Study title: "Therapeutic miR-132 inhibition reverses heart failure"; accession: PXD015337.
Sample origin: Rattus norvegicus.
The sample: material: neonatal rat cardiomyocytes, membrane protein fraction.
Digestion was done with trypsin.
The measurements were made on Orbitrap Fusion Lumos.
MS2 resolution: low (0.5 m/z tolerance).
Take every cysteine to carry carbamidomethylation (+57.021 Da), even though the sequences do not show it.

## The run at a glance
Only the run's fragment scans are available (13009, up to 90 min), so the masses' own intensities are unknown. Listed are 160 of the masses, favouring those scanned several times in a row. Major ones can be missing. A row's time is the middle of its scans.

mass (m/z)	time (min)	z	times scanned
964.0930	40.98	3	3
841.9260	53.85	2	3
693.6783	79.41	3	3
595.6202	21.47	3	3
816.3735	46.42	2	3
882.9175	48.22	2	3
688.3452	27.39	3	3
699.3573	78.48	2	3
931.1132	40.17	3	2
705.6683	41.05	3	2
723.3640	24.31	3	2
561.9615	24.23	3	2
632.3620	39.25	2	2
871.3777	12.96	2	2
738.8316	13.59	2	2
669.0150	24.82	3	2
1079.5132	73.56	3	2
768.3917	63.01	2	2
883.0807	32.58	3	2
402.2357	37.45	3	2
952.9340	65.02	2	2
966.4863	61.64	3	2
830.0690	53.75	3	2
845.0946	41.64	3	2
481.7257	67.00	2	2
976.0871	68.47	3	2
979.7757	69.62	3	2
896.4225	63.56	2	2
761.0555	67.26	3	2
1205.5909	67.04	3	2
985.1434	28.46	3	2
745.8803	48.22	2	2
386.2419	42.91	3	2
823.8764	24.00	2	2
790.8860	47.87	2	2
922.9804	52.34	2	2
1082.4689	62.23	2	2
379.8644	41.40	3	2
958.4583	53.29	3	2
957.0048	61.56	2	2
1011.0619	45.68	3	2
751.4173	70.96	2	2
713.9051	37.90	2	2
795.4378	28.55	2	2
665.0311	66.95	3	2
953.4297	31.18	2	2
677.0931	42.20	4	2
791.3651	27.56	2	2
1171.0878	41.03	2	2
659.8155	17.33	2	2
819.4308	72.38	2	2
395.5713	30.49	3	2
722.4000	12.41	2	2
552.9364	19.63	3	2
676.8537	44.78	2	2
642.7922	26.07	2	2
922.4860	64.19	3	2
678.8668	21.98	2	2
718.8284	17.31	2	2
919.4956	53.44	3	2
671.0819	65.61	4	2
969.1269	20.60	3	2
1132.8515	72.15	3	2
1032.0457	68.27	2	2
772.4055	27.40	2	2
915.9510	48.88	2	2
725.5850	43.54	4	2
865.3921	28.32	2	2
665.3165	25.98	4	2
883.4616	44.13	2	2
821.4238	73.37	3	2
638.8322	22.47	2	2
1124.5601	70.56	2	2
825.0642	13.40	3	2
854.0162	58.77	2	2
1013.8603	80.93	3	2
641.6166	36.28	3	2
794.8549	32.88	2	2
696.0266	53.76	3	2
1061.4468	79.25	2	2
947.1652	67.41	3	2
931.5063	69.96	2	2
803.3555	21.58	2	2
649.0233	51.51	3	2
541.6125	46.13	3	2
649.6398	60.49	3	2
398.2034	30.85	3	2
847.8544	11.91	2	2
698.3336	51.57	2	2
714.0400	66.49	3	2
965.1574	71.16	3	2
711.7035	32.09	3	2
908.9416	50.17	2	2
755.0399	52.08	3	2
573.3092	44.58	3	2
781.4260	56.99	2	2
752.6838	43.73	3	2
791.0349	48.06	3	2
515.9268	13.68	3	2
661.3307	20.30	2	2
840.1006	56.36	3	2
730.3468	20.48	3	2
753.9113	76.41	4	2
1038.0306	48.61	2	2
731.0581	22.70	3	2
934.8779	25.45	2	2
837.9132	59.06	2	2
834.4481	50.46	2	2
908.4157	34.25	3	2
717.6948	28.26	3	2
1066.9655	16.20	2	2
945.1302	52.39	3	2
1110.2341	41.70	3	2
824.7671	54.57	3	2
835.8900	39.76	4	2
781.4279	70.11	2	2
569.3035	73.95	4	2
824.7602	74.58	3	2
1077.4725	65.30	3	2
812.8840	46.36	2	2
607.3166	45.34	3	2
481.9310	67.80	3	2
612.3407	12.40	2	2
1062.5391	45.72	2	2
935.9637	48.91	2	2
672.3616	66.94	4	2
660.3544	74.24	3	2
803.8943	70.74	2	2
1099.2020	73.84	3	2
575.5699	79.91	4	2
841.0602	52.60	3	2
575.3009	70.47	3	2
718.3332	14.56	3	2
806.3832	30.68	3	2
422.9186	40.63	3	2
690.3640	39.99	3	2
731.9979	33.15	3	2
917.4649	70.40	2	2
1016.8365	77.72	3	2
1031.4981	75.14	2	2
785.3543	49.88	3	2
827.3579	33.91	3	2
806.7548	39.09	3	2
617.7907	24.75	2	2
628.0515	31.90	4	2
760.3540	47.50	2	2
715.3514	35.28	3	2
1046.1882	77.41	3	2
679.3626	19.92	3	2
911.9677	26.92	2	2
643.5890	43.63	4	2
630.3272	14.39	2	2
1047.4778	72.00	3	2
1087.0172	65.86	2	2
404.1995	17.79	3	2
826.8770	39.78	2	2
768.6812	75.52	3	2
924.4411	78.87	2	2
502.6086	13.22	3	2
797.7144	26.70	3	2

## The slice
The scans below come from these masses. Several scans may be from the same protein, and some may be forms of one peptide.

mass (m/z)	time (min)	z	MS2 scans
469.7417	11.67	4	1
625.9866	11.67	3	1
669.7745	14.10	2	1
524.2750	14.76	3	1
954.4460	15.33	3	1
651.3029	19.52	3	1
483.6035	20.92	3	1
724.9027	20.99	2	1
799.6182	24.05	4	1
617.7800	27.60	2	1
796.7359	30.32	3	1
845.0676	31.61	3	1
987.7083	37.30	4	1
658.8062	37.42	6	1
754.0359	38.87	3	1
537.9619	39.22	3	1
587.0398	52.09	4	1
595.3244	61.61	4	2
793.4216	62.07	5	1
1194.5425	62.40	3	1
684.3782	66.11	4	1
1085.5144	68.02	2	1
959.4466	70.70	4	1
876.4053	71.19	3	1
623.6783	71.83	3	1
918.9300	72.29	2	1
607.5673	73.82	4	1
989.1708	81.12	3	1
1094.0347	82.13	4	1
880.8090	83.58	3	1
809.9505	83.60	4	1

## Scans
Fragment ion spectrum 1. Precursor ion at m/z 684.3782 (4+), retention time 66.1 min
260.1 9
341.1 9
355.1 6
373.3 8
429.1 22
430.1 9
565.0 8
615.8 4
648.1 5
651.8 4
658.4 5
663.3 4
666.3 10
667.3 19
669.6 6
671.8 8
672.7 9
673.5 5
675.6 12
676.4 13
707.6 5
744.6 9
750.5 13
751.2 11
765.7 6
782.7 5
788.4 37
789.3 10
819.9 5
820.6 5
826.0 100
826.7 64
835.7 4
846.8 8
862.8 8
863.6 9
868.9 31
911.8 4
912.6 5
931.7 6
Peptide: MQLLEIITTDKTSKDTTASAVAVGLK
Assignment confidence: probable
Competing matches: nothing close
Ions assigned: y8 at 744.6, y17²⁺ at 846.8, y17³⁺ at 565.0, y21³⁺ at 707.6, y23³⁺ at 788.4, y25³⁺ at 868.9, b3 at 373.3, b25³⁺ at 863.6, b3-H2O at 355.1, b2 or y2 at 260.1, y22³⁺ or b21³⁺ at 750.5, y24³⁺ or b24³⁺ at 826.0

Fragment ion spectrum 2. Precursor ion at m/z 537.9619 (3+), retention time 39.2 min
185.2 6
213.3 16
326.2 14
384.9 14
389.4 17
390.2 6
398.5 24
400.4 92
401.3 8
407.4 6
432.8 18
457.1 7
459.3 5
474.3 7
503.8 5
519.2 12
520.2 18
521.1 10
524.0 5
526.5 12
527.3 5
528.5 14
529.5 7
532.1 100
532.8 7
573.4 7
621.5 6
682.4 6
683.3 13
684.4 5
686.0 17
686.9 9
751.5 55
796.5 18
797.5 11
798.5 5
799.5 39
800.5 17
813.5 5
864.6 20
Peptide: QLESNKIPEVDLAR
Assignment confidence: secure
Competing matches: nothing close
Ions assigned: y4 at 474.3, y5 at 573.4, y7 at 799.5, y7²⁺ at 400.4, y11²⁺ at 621.5, y12²⁺ at 686.0, b7 at 813.5, b7²⁺ at 407.4, b9²⁺ at 520.2, b6-H2O at 682.4, b6-NH3 at 683.3, b7-H2O²⁺ at 398.5, parent-H2O³⁺ at 532.1, y7+i at 800.5

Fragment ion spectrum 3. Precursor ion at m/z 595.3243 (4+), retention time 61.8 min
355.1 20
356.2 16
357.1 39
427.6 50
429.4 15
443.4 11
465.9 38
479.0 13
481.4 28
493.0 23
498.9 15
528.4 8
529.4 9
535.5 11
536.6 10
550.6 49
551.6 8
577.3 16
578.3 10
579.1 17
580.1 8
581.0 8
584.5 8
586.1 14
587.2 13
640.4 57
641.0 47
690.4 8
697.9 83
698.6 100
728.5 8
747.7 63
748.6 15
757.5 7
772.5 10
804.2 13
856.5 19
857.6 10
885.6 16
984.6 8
Peptide: KMGLVDQLVDPLGPGIKSPEER
Assignment confidence: probable
Competing matches: nothing close
Ions assigned: y10²⁺ at 535.5, y12²⁺ at 640.4, y12³⁺ at 427.6, y13²⁺ at 697.9, y13³⁺ at 465.9, y14²⁺ at 747.7, y14³⁺ at 498.9, y15²⁺ at 804.2, y16³⁺ at 579.1, b5 at 529.4, b7 at 772.5, b8 at 885.6, b8²⁺ at 443.4, b9 at 984.6, b10²⁺ at 550.6

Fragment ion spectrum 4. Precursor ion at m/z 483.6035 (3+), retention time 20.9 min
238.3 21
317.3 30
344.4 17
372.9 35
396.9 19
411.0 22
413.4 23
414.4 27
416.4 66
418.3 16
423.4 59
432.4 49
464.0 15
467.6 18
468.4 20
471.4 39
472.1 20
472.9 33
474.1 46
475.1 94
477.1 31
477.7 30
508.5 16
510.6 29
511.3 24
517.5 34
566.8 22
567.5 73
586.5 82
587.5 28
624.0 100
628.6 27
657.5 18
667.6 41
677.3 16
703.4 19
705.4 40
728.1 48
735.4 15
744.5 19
Peptide: TSKDTTASAVAVGLK
Assignment confidence: secure
Competing matches: nothing close
Ions assigned: y4 at 416.4, y6 at 586.5, y7 at 657.5, y8 at 744.5, y8²⁺ at 372.9, b7 at 705.4, b8²⁺ at 396.9, b9²⁺ at 432.4, b11²⁺ at 517.5, b7-H2O²⁺ at 344.4, b11-H2O²⁺ at 508.5, y3 or b3 at 317.3, y12²⁺ or b12²⁺ at 566.8, parent-H2O³⁺ at 477.7, y6+i at 587.5

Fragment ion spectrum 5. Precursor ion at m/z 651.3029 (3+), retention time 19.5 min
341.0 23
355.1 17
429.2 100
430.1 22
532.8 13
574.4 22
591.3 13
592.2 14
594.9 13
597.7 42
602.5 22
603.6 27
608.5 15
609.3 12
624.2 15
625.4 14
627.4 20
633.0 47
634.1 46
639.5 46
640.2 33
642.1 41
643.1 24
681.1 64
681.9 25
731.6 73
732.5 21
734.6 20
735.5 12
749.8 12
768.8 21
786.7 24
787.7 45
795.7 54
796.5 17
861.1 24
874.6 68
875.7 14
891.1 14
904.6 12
Peptide: SGSMQTPMRTEENSQLR
Assignment confidence: secure
Competing matches: nothing close
Ions assigned: y11²⁺ at 681.1, y12²⁺ at 731.6, y13²⁺ at 795.7, y14²⁺ at 861.1, y15²⁺ at 904.6, b6 at 592.2, b14²⁺ at 768.8, b11-H2O²⁺ at 594.9, y15³⁺ or b11²⁺ at 603.6

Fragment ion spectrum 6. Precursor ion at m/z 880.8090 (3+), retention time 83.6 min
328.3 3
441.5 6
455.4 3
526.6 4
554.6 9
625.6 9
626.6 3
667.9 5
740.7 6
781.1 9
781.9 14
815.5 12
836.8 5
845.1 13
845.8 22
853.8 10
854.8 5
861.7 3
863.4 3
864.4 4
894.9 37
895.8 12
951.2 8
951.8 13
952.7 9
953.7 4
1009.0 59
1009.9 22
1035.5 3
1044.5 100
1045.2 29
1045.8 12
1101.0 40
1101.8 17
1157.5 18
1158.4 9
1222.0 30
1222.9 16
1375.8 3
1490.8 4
Peptide: VVELLADIVQNISLEDSQIEKER
Assignment confidence: probable
Competing matches: nothing close
Ions assigned: y13²⁺ at 781.1, y14²⁺ at 845.1, y15²⁺ at 894.9, y16²⁺ at 951.2, y17²⁺ at 1009.0, y18²⁺ at 1044.5, y19²⁺ at 1101.0, y20²⁺ at 1157.5, y21²⁺ at 1222.0, b3 at 328.3, b4 at 441.5, b5 at 554.6, b6 at 625.6, b7 at 740.7, b8 at 853.8, a5 at 526.6, b6+i at 626.6, b8+i at 854.8

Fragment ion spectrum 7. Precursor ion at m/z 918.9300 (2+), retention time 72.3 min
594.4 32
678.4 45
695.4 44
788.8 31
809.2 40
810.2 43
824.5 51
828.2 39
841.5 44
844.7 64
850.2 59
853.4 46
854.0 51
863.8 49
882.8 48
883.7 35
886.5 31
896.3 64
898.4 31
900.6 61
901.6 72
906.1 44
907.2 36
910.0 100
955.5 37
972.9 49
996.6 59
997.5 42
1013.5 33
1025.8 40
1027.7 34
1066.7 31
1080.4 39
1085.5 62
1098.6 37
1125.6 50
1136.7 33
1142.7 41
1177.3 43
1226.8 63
Peptide: QQADEEKLAETFEGEL
Assignment confidence: probable
Competing matches: nothing close
Ions assigned: y5 at 594.4, y6 at 695.4, y7 at 824.5, y10 at 1136.7, b9 at 1013.5, b10 at 1142.7, parent-H2O²⁺ at 910.0

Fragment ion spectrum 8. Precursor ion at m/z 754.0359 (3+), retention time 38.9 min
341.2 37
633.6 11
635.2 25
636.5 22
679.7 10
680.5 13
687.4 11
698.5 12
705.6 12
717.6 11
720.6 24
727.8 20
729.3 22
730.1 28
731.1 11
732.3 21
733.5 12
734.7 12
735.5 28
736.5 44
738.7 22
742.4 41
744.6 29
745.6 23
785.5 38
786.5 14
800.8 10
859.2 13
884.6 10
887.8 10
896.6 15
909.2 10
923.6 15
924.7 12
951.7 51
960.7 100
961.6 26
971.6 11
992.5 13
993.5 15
Peptide: METTHSFGTPSISVSTQQPPK
Assignment confidence: probable
Competing matches: nothing close
Ions assigned: y3 at 341.2, y6 at 698.5, y7 at 785.5, y8 at 884.6, y9 at 971.6, y12²⁺ at 635.2, b6 at 687.4, b9 at 992.5, b14²⁺ at 738.7, b17²⁺ at 896.6, b18²⁺ at 960.7, b12-H2O²⁺ at 636.5, b18-H2O²⁺ at 951.7, y7+i at 786.5

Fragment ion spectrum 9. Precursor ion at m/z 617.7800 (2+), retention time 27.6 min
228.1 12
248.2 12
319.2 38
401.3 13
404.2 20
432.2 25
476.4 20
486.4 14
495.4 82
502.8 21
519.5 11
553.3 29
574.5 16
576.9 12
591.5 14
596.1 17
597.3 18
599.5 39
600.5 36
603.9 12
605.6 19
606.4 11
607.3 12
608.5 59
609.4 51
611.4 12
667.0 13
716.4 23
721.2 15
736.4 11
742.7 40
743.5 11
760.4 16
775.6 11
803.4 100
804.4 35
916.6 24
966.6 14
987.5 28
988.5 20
Peptide: SCAISYTNYR
Assignment confidence: secure
Competing matches: nothing close
Ions assigned: y4 at 553.3, y5 at 716.4, y6 at 803.4, y7 at 916.6, y8 at 987.5, y9²⁺ at 574.5, b2 at 248.2, b3 at 319.2, b4 at 432.2, a4 at 404.2, parent-H2O²⁺ at 608.5, y6+i at 804.4, y8+i at 988.5

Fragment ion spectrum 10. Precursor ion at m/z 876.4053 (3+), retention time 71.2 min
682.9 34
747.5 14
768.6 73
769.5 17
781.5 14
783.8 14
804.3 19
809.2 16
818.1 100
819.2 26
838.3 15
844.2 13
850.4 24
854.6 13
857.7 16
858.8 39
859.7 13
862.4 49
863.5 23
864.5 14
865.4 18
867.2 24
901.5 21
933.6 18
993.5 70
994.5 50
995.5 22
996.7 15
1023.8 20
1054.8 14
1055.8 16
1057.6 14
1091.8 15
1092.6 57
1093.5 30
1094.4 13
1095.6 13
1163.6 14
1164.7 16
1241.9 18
Peptide: DVKQFYDQALQQAVMDDDANNAK
Assignment confidence: probable
Competing matches: nothing close
Ions assigned: y7 at 747.5, y8 at 862.4, y9 at 993.5, y10 at 1092.6, y11 at 1163.6, y22³⁺ at 838.3, b6 at 781.5, b9 at 1095.6, b13²⁺ at 768.6, b14²⁺ at 818.1, b19²⁺ at 1091.8, y8+i at 863.5, y9+i at 994.5, y10+i at 1093.5

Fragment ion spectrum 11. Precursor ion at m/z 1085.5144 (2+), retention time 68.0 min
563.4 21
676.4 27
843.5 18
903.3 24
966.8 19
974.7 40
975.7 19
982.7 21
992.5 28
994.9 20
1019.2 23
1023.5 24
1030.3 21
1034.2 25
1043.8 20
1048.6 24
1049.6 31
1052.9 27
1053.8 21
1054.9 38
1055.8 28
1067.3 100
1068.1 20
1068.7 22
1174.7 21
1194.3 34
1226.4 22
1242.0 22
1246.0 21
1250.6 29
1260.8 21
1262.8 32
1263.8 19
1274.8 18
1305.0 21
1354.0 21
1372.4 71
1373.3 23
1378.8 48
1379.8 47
Peptide: EGGPNPENNSSLANILEVCR
Assignment confidence: probable
Competing matches: nothing close
Ions assigned: y4 at 563.4, y5 at 676.4, y7 at 903.3, y8 at 974.7, y10 at 1174.7, y18²⁺ at 992.5, b13-NH3 at 1250.6, y8+i at 975.7

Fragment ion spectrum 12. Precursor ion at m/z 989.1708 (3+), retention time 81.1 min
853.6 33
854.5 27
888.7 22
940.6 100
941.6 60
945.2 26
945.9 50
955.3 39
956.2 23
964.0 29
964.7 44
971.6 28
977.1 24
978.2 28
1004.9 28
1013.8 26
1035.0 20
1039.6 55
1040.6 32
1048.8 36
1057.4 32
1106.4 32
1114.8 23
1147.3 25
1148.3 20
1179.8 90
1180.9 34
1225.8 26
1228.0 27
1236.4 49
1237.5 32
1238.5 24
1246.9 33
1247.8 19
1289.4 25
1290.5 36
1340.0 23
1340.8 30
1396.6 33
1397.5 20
Peptide: TSSIPGHPLQLFVFTDGEVSDTYSVIR
Assignment confidence: probable
Competing matches: nothing close
Ions assigned: y7 at 853.6, y8 at 940.6, y9 at 1039.6, y11 at 1225.8, y12 at 1340.8, y23²⁺ at 1289.4, b18²⁺ at 964.0, b19²⁺ at 1013.8, b20²⁺ at 1057.4, b23²⁺ at 1246.9, b24²⁺ at 1290.5, b25²⁺ at 1340.0, b26²⁺ at 1396.6, b19-H2O²⁺ at 1004.9, b21²⁺ or b11-NH3 at 1114.8, y8+i at 941.6, y9+i at 1040.6

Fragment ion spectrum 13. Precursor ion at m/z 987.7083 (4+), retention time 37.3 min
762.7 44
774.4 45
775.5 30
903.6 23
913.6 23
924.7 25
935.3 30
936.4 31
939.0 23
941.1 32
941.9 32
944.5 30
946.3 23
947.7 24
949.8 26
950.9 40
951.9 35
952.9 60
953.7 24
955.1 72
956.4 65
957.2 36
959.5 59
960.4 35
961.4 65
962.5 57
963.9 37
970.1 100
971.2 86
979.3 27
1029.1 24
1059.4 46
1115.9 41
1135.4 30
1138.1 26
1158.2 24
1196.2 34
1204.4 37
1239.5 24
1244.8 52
Peptide: DRVHHEPQLSDKVHNDAQNFDYDHDAFLGAEEAK
Assignment confidence: uncertain
Competing matches: nothing close
Ions assigned: y9 at 935.3, y20²⁺ at 1135.4, y21²⁺ at 1204.4, y25³⁺ at 946.3, b6 at 774.4, b26³⁺ at 1029.1, b30³⁺ at 1158.2

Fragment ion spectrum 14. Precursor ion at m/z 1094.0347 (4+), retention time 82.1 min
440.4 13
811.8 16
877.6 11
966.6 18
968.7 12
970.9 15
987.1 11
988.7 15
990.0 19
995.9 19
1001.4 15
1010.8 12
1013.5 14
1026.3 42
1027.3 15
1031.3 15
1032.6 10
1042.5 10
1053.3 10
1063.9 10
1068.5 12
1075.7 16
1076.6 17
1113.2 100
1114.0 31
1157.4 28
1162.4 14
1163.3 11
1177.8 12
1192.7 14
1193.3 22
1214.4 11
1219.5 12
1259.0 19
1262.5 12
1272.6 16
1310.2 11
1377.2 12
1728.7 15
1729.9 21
Peptide: LVLNRNPANYFAEVEQMAFDPSNMPPGIEPSPDKMLQGR
Assignment confidence: uncertain
Competing matches: nothing close
Ions assigned: y15²⁺ at 811.8, y19²⁺ at 1026.3, y21²⁺ at 1157.4, y22²⁺ at 1192.7, b4 at 440.4, b17²⁺ at 995.9, b20²⁺ at 1162.4, y9-H2O at 1013.5, b18²⁺ or y9 at 1031.3

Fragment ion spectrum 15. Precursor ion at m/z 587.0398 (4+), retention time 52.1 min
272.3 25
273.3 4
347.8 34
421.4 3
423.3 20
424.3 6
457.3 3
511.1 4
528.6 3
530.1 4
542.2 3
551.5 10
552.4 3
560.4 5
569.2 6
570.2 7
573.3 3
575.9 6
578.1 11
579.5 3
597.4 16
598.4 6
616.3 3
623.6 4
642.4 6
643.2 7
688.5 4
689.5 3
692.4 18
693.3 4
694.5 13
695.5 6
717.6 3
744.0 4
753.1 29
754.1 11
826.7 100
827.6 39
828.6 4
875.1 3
Peptide: LQYYHEHSVPSYFPPLDPR
Assignment confidence: probable
Competing matches: nothing close
Ions assigned: y2 at 272.3, y5 at 597.4, y6 at 694.5, y6²⁺ at 347.8, b12²⁺ at 753.1, b13²⁺ at 826.7, b14²⁺ at 875.1, b17³⁺ at 692.4, b13³⁺ or b4-NH3 at 551.5, y5+i at 598.4, y6+i at 695.5

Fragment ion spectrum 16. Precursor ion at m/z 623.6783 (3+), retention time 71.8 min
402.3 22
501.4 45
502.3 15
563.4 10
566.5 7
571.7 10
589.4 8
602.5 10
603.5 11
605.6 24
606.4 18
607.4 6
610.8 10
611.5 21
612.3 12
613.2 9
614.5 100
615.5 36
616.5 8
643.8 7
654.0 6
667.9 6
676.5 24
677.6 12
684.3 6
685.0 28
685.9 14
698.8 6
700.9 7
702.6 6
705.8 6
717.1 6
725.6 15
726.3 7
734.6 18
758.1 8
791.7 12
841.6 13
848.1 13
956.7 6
Peptide: NKNLNSEIDNILVNLR
Assignment confidence: secure
Competing matches: nothing close
Ions assigned: y3 at 402.3, y4 at 501.4, y5 at 614.5, y7 at 841.6, y8 at 956.7, b10²⁺ at 571.7, b12²⁺ at 685.0, b13²⁺ at 734.6, b14²⁺ at 791.7, b15²⁺ at 848.1, b13-H2O²⁺ at 725.6, y4+i at 502.3, y5+i at 615.5

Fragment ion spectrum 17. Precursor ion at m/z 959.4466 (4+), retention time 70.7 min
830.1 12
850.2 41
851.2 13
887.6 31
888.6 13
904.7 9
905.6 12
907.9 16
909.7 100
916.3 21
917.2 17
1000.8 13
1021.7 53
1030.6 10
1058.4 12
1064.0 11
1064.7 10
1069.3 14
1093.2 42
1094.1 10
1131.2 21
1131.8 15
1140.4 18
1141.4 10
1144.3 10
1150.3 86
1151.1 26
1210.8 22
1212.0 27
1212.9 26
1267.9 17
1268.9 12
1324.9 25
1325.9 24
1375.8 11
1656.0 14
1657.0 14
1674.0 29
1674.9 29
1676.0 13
Peptide: SNWGNSQWEGSDAHPILAADWHPELGPDGHPVSVTA
Assignment confidence: probable
Competing matches: nothing close
Ions assigned: y14 at 1375.8, y16²⁺ at 850.2, y22²⁺ at 1140.4, y24³⁺ at 830.1, y27³⁺ at 916.3, y30³⁺ at 1064.0, y31³⁺ at 1093.2, y33³⁺ at 1150.3, y34³⁺ at 1212.0, b20²⁺ at 1069.3, y32³⁺ or y22-H2O²⁺ at 1131.2

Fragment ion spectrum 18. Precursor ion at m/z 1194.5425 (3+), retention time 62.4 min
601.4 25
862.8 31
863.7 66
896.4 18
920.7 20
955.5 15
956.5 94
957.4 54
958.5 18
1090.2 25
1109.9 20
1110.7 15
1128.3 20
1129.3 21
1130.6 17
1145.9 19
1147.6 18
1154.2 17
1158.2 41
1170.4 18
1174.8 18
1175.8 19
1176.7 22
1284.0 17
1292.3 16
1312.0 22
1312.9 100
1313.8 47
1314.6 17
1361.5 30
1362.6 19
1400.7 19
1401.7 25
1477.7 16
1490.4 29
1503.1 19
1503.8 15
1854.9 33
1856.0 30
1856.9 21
Peptide: unknown

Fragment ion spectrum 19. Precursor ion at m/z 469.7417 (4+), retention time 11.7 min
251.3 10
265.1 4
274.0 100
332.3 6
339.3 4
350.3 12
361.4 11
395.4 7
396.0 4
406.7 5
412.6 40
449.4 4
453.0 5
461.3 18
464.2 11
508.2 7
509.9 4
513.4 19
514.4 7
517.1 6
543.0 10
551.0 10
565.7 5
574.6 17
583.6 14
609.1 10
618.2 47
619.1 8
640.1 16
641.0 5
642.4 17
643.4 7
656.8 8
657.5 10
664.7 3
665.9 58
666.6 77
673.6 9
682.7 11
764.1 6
Peptide: HLVYESDQDKDGKLTK
Assignment confidence: secure
Competing matches: nothing close
Ions assigned: y3 at 361.4, y5²⁺ at 274.0, y7²⁺ at 395.4, y8²⁺ at 453.0, y9²⁺ at 517.1, y10²⁺ at 574.6, y11²⁺ at 618.2, y11³⁺ at 412.6, y12²⁺ at 682.7, y13²⁺ at 764.1, y14³⁺ at 543.0, b2 at 251.3, b3 at 350.3, b4 at 513.4, b5 at 642.4, b11²⁺ at 665.9, y12-H2O²⁺ at 673.6, b3-H2O at 332.3, b4+i at 514.4

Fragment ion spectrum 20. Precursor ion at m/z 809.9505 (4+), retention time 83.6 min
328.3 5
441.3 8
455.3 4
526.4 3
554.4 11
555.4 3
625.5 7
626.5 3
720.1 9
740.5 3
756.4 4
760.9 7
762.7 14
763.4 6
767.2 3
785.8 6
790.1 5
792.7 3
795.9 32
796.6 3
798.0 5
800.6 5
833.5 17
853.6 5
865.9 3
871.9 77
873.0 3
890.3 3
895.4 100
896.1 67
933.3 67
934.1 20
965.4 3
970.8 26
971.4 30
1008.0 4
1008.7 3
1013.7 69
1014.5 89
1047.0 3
Relative to scan 6, the neutral mass is about 596.37 Da heavier. Shared peaks include scan 6's b3, b4, b5, b6, b7 and b8.
Peptide: VVELLADIVQNISLEDSQIEKERDVILR
Assignment confidence: probable
Competing matches: nothing close
Ions assigned: y18³⁺ at 720.1, y19³⁺ at 762.7, y20³⁺ at 795.9, y21³⁺ at 833.5, y22³⁺ at 871.9, y23³⁺ at 895.4, y24³⁺ at 933.3, y25³⁺ at 970.8, b3 at 328.3, b4 at 441.3, b5 at 554.4, b6 at 625.5, b7 at 740.5, b8 at 853.6, a5 at 526.4, b5+i at 555.4, b6+i at 626.5

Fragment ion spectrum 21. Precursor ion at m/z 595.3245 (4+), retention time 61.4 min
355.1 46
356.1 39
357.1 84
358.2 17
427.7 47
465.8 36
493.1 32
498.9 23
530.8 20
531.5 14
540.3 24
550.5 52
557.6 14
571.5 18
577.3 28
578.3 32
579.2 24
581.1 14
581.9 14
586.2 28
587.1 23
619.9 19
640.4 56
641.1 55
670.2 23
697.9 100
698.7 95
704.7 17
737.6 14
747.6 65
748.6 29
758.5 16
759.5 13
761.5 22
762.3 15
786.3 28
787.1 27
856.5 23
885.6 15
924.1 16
Same precursor as scan 3 and at about the same time. Recurring here: scan 3's b8, b10²⁺, y12²⁺, y12³⁺, y13²⁺, y13³⁺, y14²⁺ and y14³⁺.
Peptide: KMGLVDQLVDPLGPGIKSPEER
Assignment confidence: uncertain
Competing matches: nothing close
Ions assigned: y12²⁺ at 640.4, y12³⁺ at 427.7, y13²⁺ at 697.9, y13³⁺ at 465.8, y14²⁺ at 747.6, y14³⁺ at 498.9, b8 at 885.6, b10²⁺ at 550.5

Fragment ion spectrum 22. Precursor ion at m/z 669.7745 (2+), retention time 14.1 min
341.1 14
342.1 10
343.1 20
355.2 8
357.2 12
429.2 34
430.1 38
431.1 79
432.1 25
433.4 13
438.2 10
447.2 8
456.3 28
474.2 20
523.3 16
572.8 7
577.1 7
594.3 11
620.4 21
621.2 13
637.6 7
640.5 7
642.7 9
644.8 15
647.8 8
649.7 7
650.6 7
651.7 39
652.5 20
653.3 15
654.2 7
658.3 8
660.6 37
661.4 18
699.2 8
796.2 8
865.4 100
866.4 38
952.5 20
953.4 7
Peptide: EADASPSSAGMCR
Assignment confidence: probable
Competing matches: nothing close
Ions assigned: y4 at 523.3, y5 at 594.3, y6²⁺ at 341.1, y8 at 865.4, y8²⁺ at 433.4, y9 at 952.5, b5 at 474.2, b7 at 658.3, b5-H2O at 456.3, b7-H2O at 640.5, parent-H2O²⁺ at 660.6, y8+i at 866.4, y9+i at 953.4

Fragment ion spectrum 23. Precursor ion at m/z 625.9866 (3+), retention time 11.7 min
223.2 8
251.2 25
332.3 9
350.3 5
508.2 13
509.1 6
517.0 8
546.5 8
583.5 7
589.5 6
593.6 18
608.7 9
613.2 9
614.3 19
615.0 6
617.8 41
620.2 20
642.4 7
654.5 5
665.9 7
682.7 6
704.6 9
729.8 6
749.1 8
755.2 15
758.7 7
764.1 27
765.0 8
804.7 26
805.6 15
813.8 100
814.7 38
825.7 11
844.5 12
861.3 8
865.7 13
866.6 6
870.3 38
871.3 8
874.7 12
Same neutral mass as scan 19, at another charge and at about the same time. Recurring here: that scan's b2, b3, b5, b11²⁺, y9²⁺, y11²⁺, y12²⁺ and y13²⁺.
Peptide: HLVYESDQDKDGKLTK
Assignment confidence: secure
Competing matches: nothing close
Ions assigned: y5 at 546.5, y9²⁺ at 517.0, y11²⁺ at 617.8, y12²⁺ at 682.7, y13²⁺ at 764.1, y14²⁺ at 813.8, y15²⁺ at 870.3, b2 at 251.2, b3 at 350.3, b5 at 642.4, b7 at 844.5, b11²⁺ at 665.9, b13²⁺ at 758.7, b15²⁺ at 865.7, b3-H2O at 332.3, a2 at 223.2, a5 at 614.3, b10²⁺ or y11-H2O²⁺ at 608.7, parent-H2O³⁺ at 620.2

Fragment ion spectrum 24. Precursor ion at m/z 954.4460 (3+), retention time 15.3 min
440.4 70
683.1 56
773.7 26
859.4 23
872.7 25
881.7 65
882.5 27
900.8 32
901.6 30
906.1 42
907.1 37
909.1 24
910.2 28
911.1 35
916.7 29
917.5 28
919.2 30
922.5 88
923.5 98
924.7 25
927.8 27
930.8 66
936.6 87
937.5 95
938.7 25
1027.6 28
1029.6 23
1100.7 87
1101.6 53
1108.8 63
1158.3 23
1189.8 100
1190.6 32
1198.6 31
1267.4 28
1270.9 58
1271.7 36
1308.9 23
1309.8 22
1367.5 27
Peptide: KAEGAGTEEEGTQKESEPQAAADATEVK
Assignment confidence: probable
Competing matches: nothing close
Ions assigned: y18²⁺ at 930.8, y25²⁺ at 1267.4, y27²⁺ at 1367.5, b15²⁺ at 773.7, b17²⁺ at 881.7, b20²⁺ at 1029.6, b23²⁺ at 1158.3, b26²⁺ at 1308.9, b22²⁺ or y11 at 1100.7

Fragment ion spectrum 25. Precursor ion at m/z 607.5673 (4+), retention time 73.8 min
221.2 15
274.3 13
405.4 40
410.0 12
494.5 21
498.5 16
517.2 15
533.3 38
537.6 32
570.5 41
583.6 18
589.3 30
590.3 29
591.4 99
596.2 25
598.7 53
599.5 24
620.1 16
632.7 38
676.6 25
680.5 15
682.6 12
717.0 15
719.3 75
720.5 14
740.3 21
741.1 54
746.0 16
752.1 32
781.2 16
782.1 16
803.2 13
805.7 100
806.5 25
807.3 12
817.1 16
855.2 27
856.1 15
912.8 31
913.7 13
Peptide: RIPLAEWESRIEEVDAQMVR
Assignment confidence: secure
Competing matches: nothing close
Ions assigned: y2 at 274.3, y3 at 405.4, y4 at 533.3, y6 at 719.3, y7²⁺ at 410.0, y12²⁺ at 717.0, y14³⁺ at 583.6, b6 at 680.5, b8²⁺ at 498.5, b10²⁺ at 620.1, b11²⁺ at 676.6, b12²⁺ at 741.1, b12³⁺ at 494.5, b13²⁺ at 805.7, b13³⁺ at 537.6, b14²⁺ at 855.2, b14³⁺ at 570.5, b15²⁺ at 912.8, b16³⁺ at 632.7

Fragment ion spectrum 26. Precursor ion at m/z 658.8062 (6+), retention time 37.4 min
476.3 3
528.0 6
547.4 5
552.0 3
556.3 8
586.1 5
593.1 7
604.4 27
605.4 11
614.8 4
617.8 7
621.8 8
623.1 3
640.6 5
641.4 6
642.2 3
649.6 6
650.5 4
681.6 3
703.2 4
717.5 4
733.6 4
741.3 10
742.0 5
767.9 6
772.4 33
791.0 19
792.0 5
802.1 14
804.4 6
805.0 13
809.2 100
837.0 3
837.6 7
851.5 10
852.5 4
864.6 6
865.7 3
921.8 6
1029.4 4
Peptide: DRVHHEPQLSDKVHNDAQNFDYDHDAFLGAEEAK
Assignment confidence: probable
Competing matches: nothing close
Ions assigned: y4 at 476.3, y5 at 547.4, y6 at 604.4, y7 at 717.5, y14²⁺ at 791.0, b19³⁺ at 741.3, y6+i at 605.4

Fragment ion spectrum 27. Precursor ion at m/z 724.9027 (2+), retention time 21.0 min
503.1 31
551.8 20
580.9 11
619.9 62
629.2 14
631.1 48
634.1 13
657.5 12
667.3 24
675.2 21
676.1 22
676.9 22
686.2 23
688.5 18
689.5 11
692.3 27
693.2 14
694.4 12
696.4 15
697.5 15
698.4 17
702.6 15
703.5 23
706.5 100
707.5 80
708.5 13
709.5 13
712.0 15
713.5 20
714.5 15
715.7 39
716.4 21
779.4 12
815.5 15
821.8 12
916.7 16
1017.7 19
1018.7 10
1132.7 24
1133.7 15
Peptide: TSKDTTASAVAVGLK
Assignment confidence: probable
Competing matches: nothing close
Ions assigned: y7 at 657.5, y9 at 815.5, y10 at 916.7, y11 at 1017.7, y13²⁺ at 631.1, y12 or b12 at 1132.7, parent-H2O²⁺ at 715.7, y11+i at 1018.7

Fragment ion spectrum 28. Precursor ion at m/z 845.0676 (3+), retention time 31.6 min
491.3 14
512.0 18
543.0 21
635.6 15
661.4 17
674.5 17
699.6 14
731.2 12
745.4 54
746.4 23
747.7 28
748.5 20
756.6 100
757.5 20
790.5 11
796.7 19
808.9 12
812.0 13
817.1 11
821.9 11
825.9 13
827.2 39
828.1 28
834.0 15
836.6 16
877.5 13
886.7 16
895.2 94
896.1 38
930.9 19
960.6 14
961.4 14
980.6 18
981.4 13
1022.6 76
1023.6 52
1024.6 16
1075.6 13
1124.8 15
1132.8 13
Peptide: REPGYAAPGAGNQNQPGMYSVSGPK
Assignment confidence: probable
Competing matches: nothing close
Ions assigned: y10 at 1022.6, y10²⁺ at 512.0, y18²⁺ at 895.2, y19²⁺ at 930.9, y23²⁺ at 1124.8, b6 at 674.5, b7 at 745.4, b13²⁺ at 635.6, b15²⁺ at 756.6, b19²⁺ at 980.6, b7+i at 746.4, y10+i at 1023.6

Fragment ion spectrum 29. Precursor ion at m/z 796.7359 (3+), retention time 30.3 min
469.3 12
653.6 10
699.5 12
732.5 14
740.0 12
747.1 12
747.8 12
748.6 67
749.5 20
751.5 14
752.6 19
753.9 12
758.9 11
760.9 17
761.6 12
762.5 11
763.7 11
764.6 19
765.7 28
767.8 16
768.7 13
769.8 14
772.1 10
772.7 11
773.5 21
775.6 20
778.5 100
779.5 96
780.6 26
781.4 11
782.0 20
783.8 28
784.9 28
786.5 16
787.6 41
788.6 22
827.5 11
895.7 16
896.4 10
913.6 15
Peptide: METTHSFGTPSISVSTQQPPKK
Assignment confidence: uncertain
Competing matches: nothing close
Ions assigned: y4 at 469.3, y8 at 913.6, b15²⁺ at 782.0, b17²⁺ or y8-NH3 at 896.4

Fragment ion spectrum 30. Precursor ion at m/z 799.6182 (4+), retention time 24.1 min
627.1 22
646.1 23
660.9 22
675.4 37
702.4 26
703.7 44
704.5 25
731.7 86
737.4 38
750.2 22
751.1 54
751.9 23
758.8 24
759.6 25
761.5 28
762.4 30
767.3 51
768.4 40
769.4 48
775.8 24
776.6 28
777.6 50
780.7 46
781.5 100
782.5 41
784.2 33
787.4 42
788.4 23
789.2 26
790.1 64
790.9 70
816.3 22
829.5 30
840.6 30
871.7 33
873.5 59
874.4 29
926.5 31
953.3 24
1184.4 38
Peptide: TGRGEAEQPGGGGHGPAPQHTETLGFYESDR
Assignment confidence: probable
Competing matches: nothing close
Ions assigned: y6 at 816.3, y7 at 873.5, y17²⁺ at 953.3, y23²⁺ at 1184.4, y23³⁺ at 790.1, b8 at 829.5, b9 at 926.5, b17²⁺ at 758.8, b19²⁺ at 871.7, b20³⁺ at 627.1, b21³⁺ at 660.9, b17-H2O²⁺ at 750.2, y7+i at 874.4

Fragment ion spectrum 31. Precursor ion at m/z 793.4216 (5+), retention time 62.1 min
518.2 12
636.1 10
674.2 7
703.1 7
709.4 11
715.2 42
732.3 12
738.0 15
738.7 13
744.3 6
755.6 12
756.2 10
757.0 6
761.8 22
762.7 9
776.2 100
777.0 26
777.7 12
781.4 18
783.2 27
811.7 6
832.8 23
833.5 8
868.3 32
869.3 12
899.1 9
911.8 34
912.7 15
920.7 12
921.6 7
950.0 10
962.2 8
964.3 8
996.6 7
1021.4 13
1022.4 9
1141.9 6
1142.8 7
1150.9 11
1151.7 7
Peptide: VLKEVESVTPEHCIFASNTSALPINQIAAVSQRPEK
Assignment confidence: probable
Competing matches: nothing close
Ions assigned: y6 at 744.3, y14²⁺ at 776.2, y15²⁺ at 832.8, y16²⁺ at 868.3, y17²⁺ at 911.8, y18²⁺ at 962.2, b14²⁺ at 811.7, b16²⁺ at 920.7, b17²⁺ at 964.3, b19³⁺ at 715.2, b21²⁺ at 1150.9, b18²⁺ or y28-H2O³⁺ at 1021.4

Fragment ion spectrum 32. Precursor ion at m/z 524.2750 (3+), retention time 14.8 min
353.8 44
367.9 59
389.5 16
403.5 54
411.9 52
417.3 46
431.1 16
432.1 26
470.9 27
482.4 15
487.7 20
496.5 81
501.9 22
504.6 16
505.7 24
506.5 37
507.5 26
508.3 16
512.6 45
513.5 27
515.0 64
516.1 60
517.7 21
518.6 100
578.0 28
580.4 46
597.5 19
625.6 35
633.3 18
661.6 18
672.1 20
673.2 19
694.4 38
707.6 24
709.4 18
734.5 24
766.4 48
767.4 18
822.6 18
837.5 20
Peptide: RVRSVHSTASSNNR
Assignment confidence: favoured
Competing matches: nothing close
Ions assigned: y9²⁺ at 487.7, y11²⁺ at 580.4, b7 at 822.6, b7²⁺ at 411.9, b4-NH3 at 482.4, parent-H2O³⁺ at 518.6

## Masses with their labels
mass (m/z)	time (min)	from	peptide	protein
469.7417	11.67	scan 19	HLVYESDQDKDGKLTK	Calu
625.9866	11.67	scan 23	HLVYESDQDKDGKLTK	Calu
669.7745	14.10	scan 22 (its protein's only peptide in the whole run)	EADASPSSAGMCR	Nup85 (rests on one peptide)
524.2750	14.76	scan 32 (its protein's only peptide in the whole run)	RVRSVHSTASSNNR (uncertain)	Sfmbt2, if the peptide is right (rests on one peptide)
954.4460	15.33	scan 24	KAEGAGTEEEGTQKESEPQAAADATEVK	Basp1
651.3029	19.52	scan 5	SGSMQTPMRTEENSQLR	Vwa5a
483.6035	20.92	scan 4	TSKDTTASAVAVGLK	Hadha
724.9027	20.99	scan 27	TSKDTTASAVAVGLK	Hadha
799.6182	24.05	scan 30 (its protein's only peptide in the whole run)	TGRGEAEQPGGGGHGPAPQHTETLGFYESDR	Tapt1 (rests on one peptide)
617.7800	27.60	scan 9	SCAISYTNYR	Lss
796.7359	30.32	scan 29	METTHSFGTPSISVSTQQPPKK (uncertain)	Lpp, if the peptide is right
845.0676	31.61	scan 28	REPGYAAPGAGNQNQPGMYSVSGPK	Lpp
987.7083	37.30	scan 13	DRVHHEPQLSDKVHNDAQNFDYDHDAFLGAEEAK (uncertain)	Calu, if the peptide is right
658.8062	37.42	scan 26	DRVHHEPQLSDKVHNDAQNFDYDHDAFLGAEEAK	Calu
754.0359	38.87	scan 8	METTHSFGTPSISVSTQQPPK	Lpp
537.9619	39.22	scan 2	QLESNKIPEVDLAR	Psap
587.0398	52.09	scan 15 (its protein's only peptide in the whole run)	LQYYHEHSVPSYFPPLDPR	Arsb (rests on one peptide)
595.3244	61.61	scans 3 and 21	KMGLVDQLVDPLGPGIKSPEER	Hadha
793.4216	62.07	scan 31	VLKEVESVTPEHCIFASNTSALPINQIAAVSQRPEK	Hadha
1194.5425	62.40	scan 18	not assigned	-
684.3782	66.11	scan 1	MQLLEIITTDKTSKDTTASAVAVGLK	Hadha
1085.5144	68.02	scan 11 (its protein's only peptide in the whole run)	EGGPNPENNSSLANILEVCR	Taco1 (rests on one peptide)
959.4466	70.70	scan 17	SNWGNSQWEGSDAHPILAADWHPELGPDGHPVSVTA	Itga7
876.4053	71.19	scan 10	DVKQFYDQALQQAVMDDDANNAK	Cd81
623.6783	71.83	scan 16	NKNLNSEIDNILVNLR	Hadha
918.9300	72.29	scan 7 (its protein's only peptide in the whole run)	QQADEEKLAETFEGEL	Cacfd1 (rests on one peptide)
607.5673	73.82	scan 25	RIPLAEWESRIEEVDAQMVR	Uqcrc1
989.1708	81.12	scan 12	TSSIPGHPLQLFVFTDGEVSDTYSVIR	Vwa5a
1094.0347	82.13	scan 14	LVLNRNPANYFAEVEQMAFDPSNMPPGIEPSPDKMLQGR (uncertain)	Cat, if the peptide is right
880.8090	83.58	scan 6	VVELLADIVQNISLEDSQIEKER	Uqcrc1
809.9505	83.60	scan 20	VVELLADIVQNISLEDSQIEKERDVILR	Uqcrc1

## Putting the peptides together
- Scans 1, 3, 4, 16, 27 and 31: 5 peptides of Trifunctional enzyme subunit alpha, mitochondrial (Hadha, Q64428). These scans cover residues 214-235, 458-493, 506-531 and 645-660 of its 763 residues. Scan 21 may belong here too.
- Scans 5 and 12: 2 peptides of von Willebrand factor A domain-containing protein 5A (Vwa5a, Q75WE7). These scans cover residues 289-305 and 379-405 of its 822 residues.
- Scans 6, 20 and 25: 3 peptides of Cytochrome b-c1 complex subunit 1, mitochondrial (Uqcrc1, Q68FY0). These scans cover residues 143-170 and 423-442 of its 480 residues.
- Scans 8 and 28: 2 peptides of Lipoma-preferred partner homolog (Lpp, Q5XI07). These scans cover residues 23-43 and 325-349 of its 632 residues. Scan 29 may belong here too.
- Scans 19, 23 and 26: 2 peptides of Calumenin (Calu, G3V6S3). These scans cover residues 26-59 and 272-287 of its 315 residues. Scan 13 may belong here too.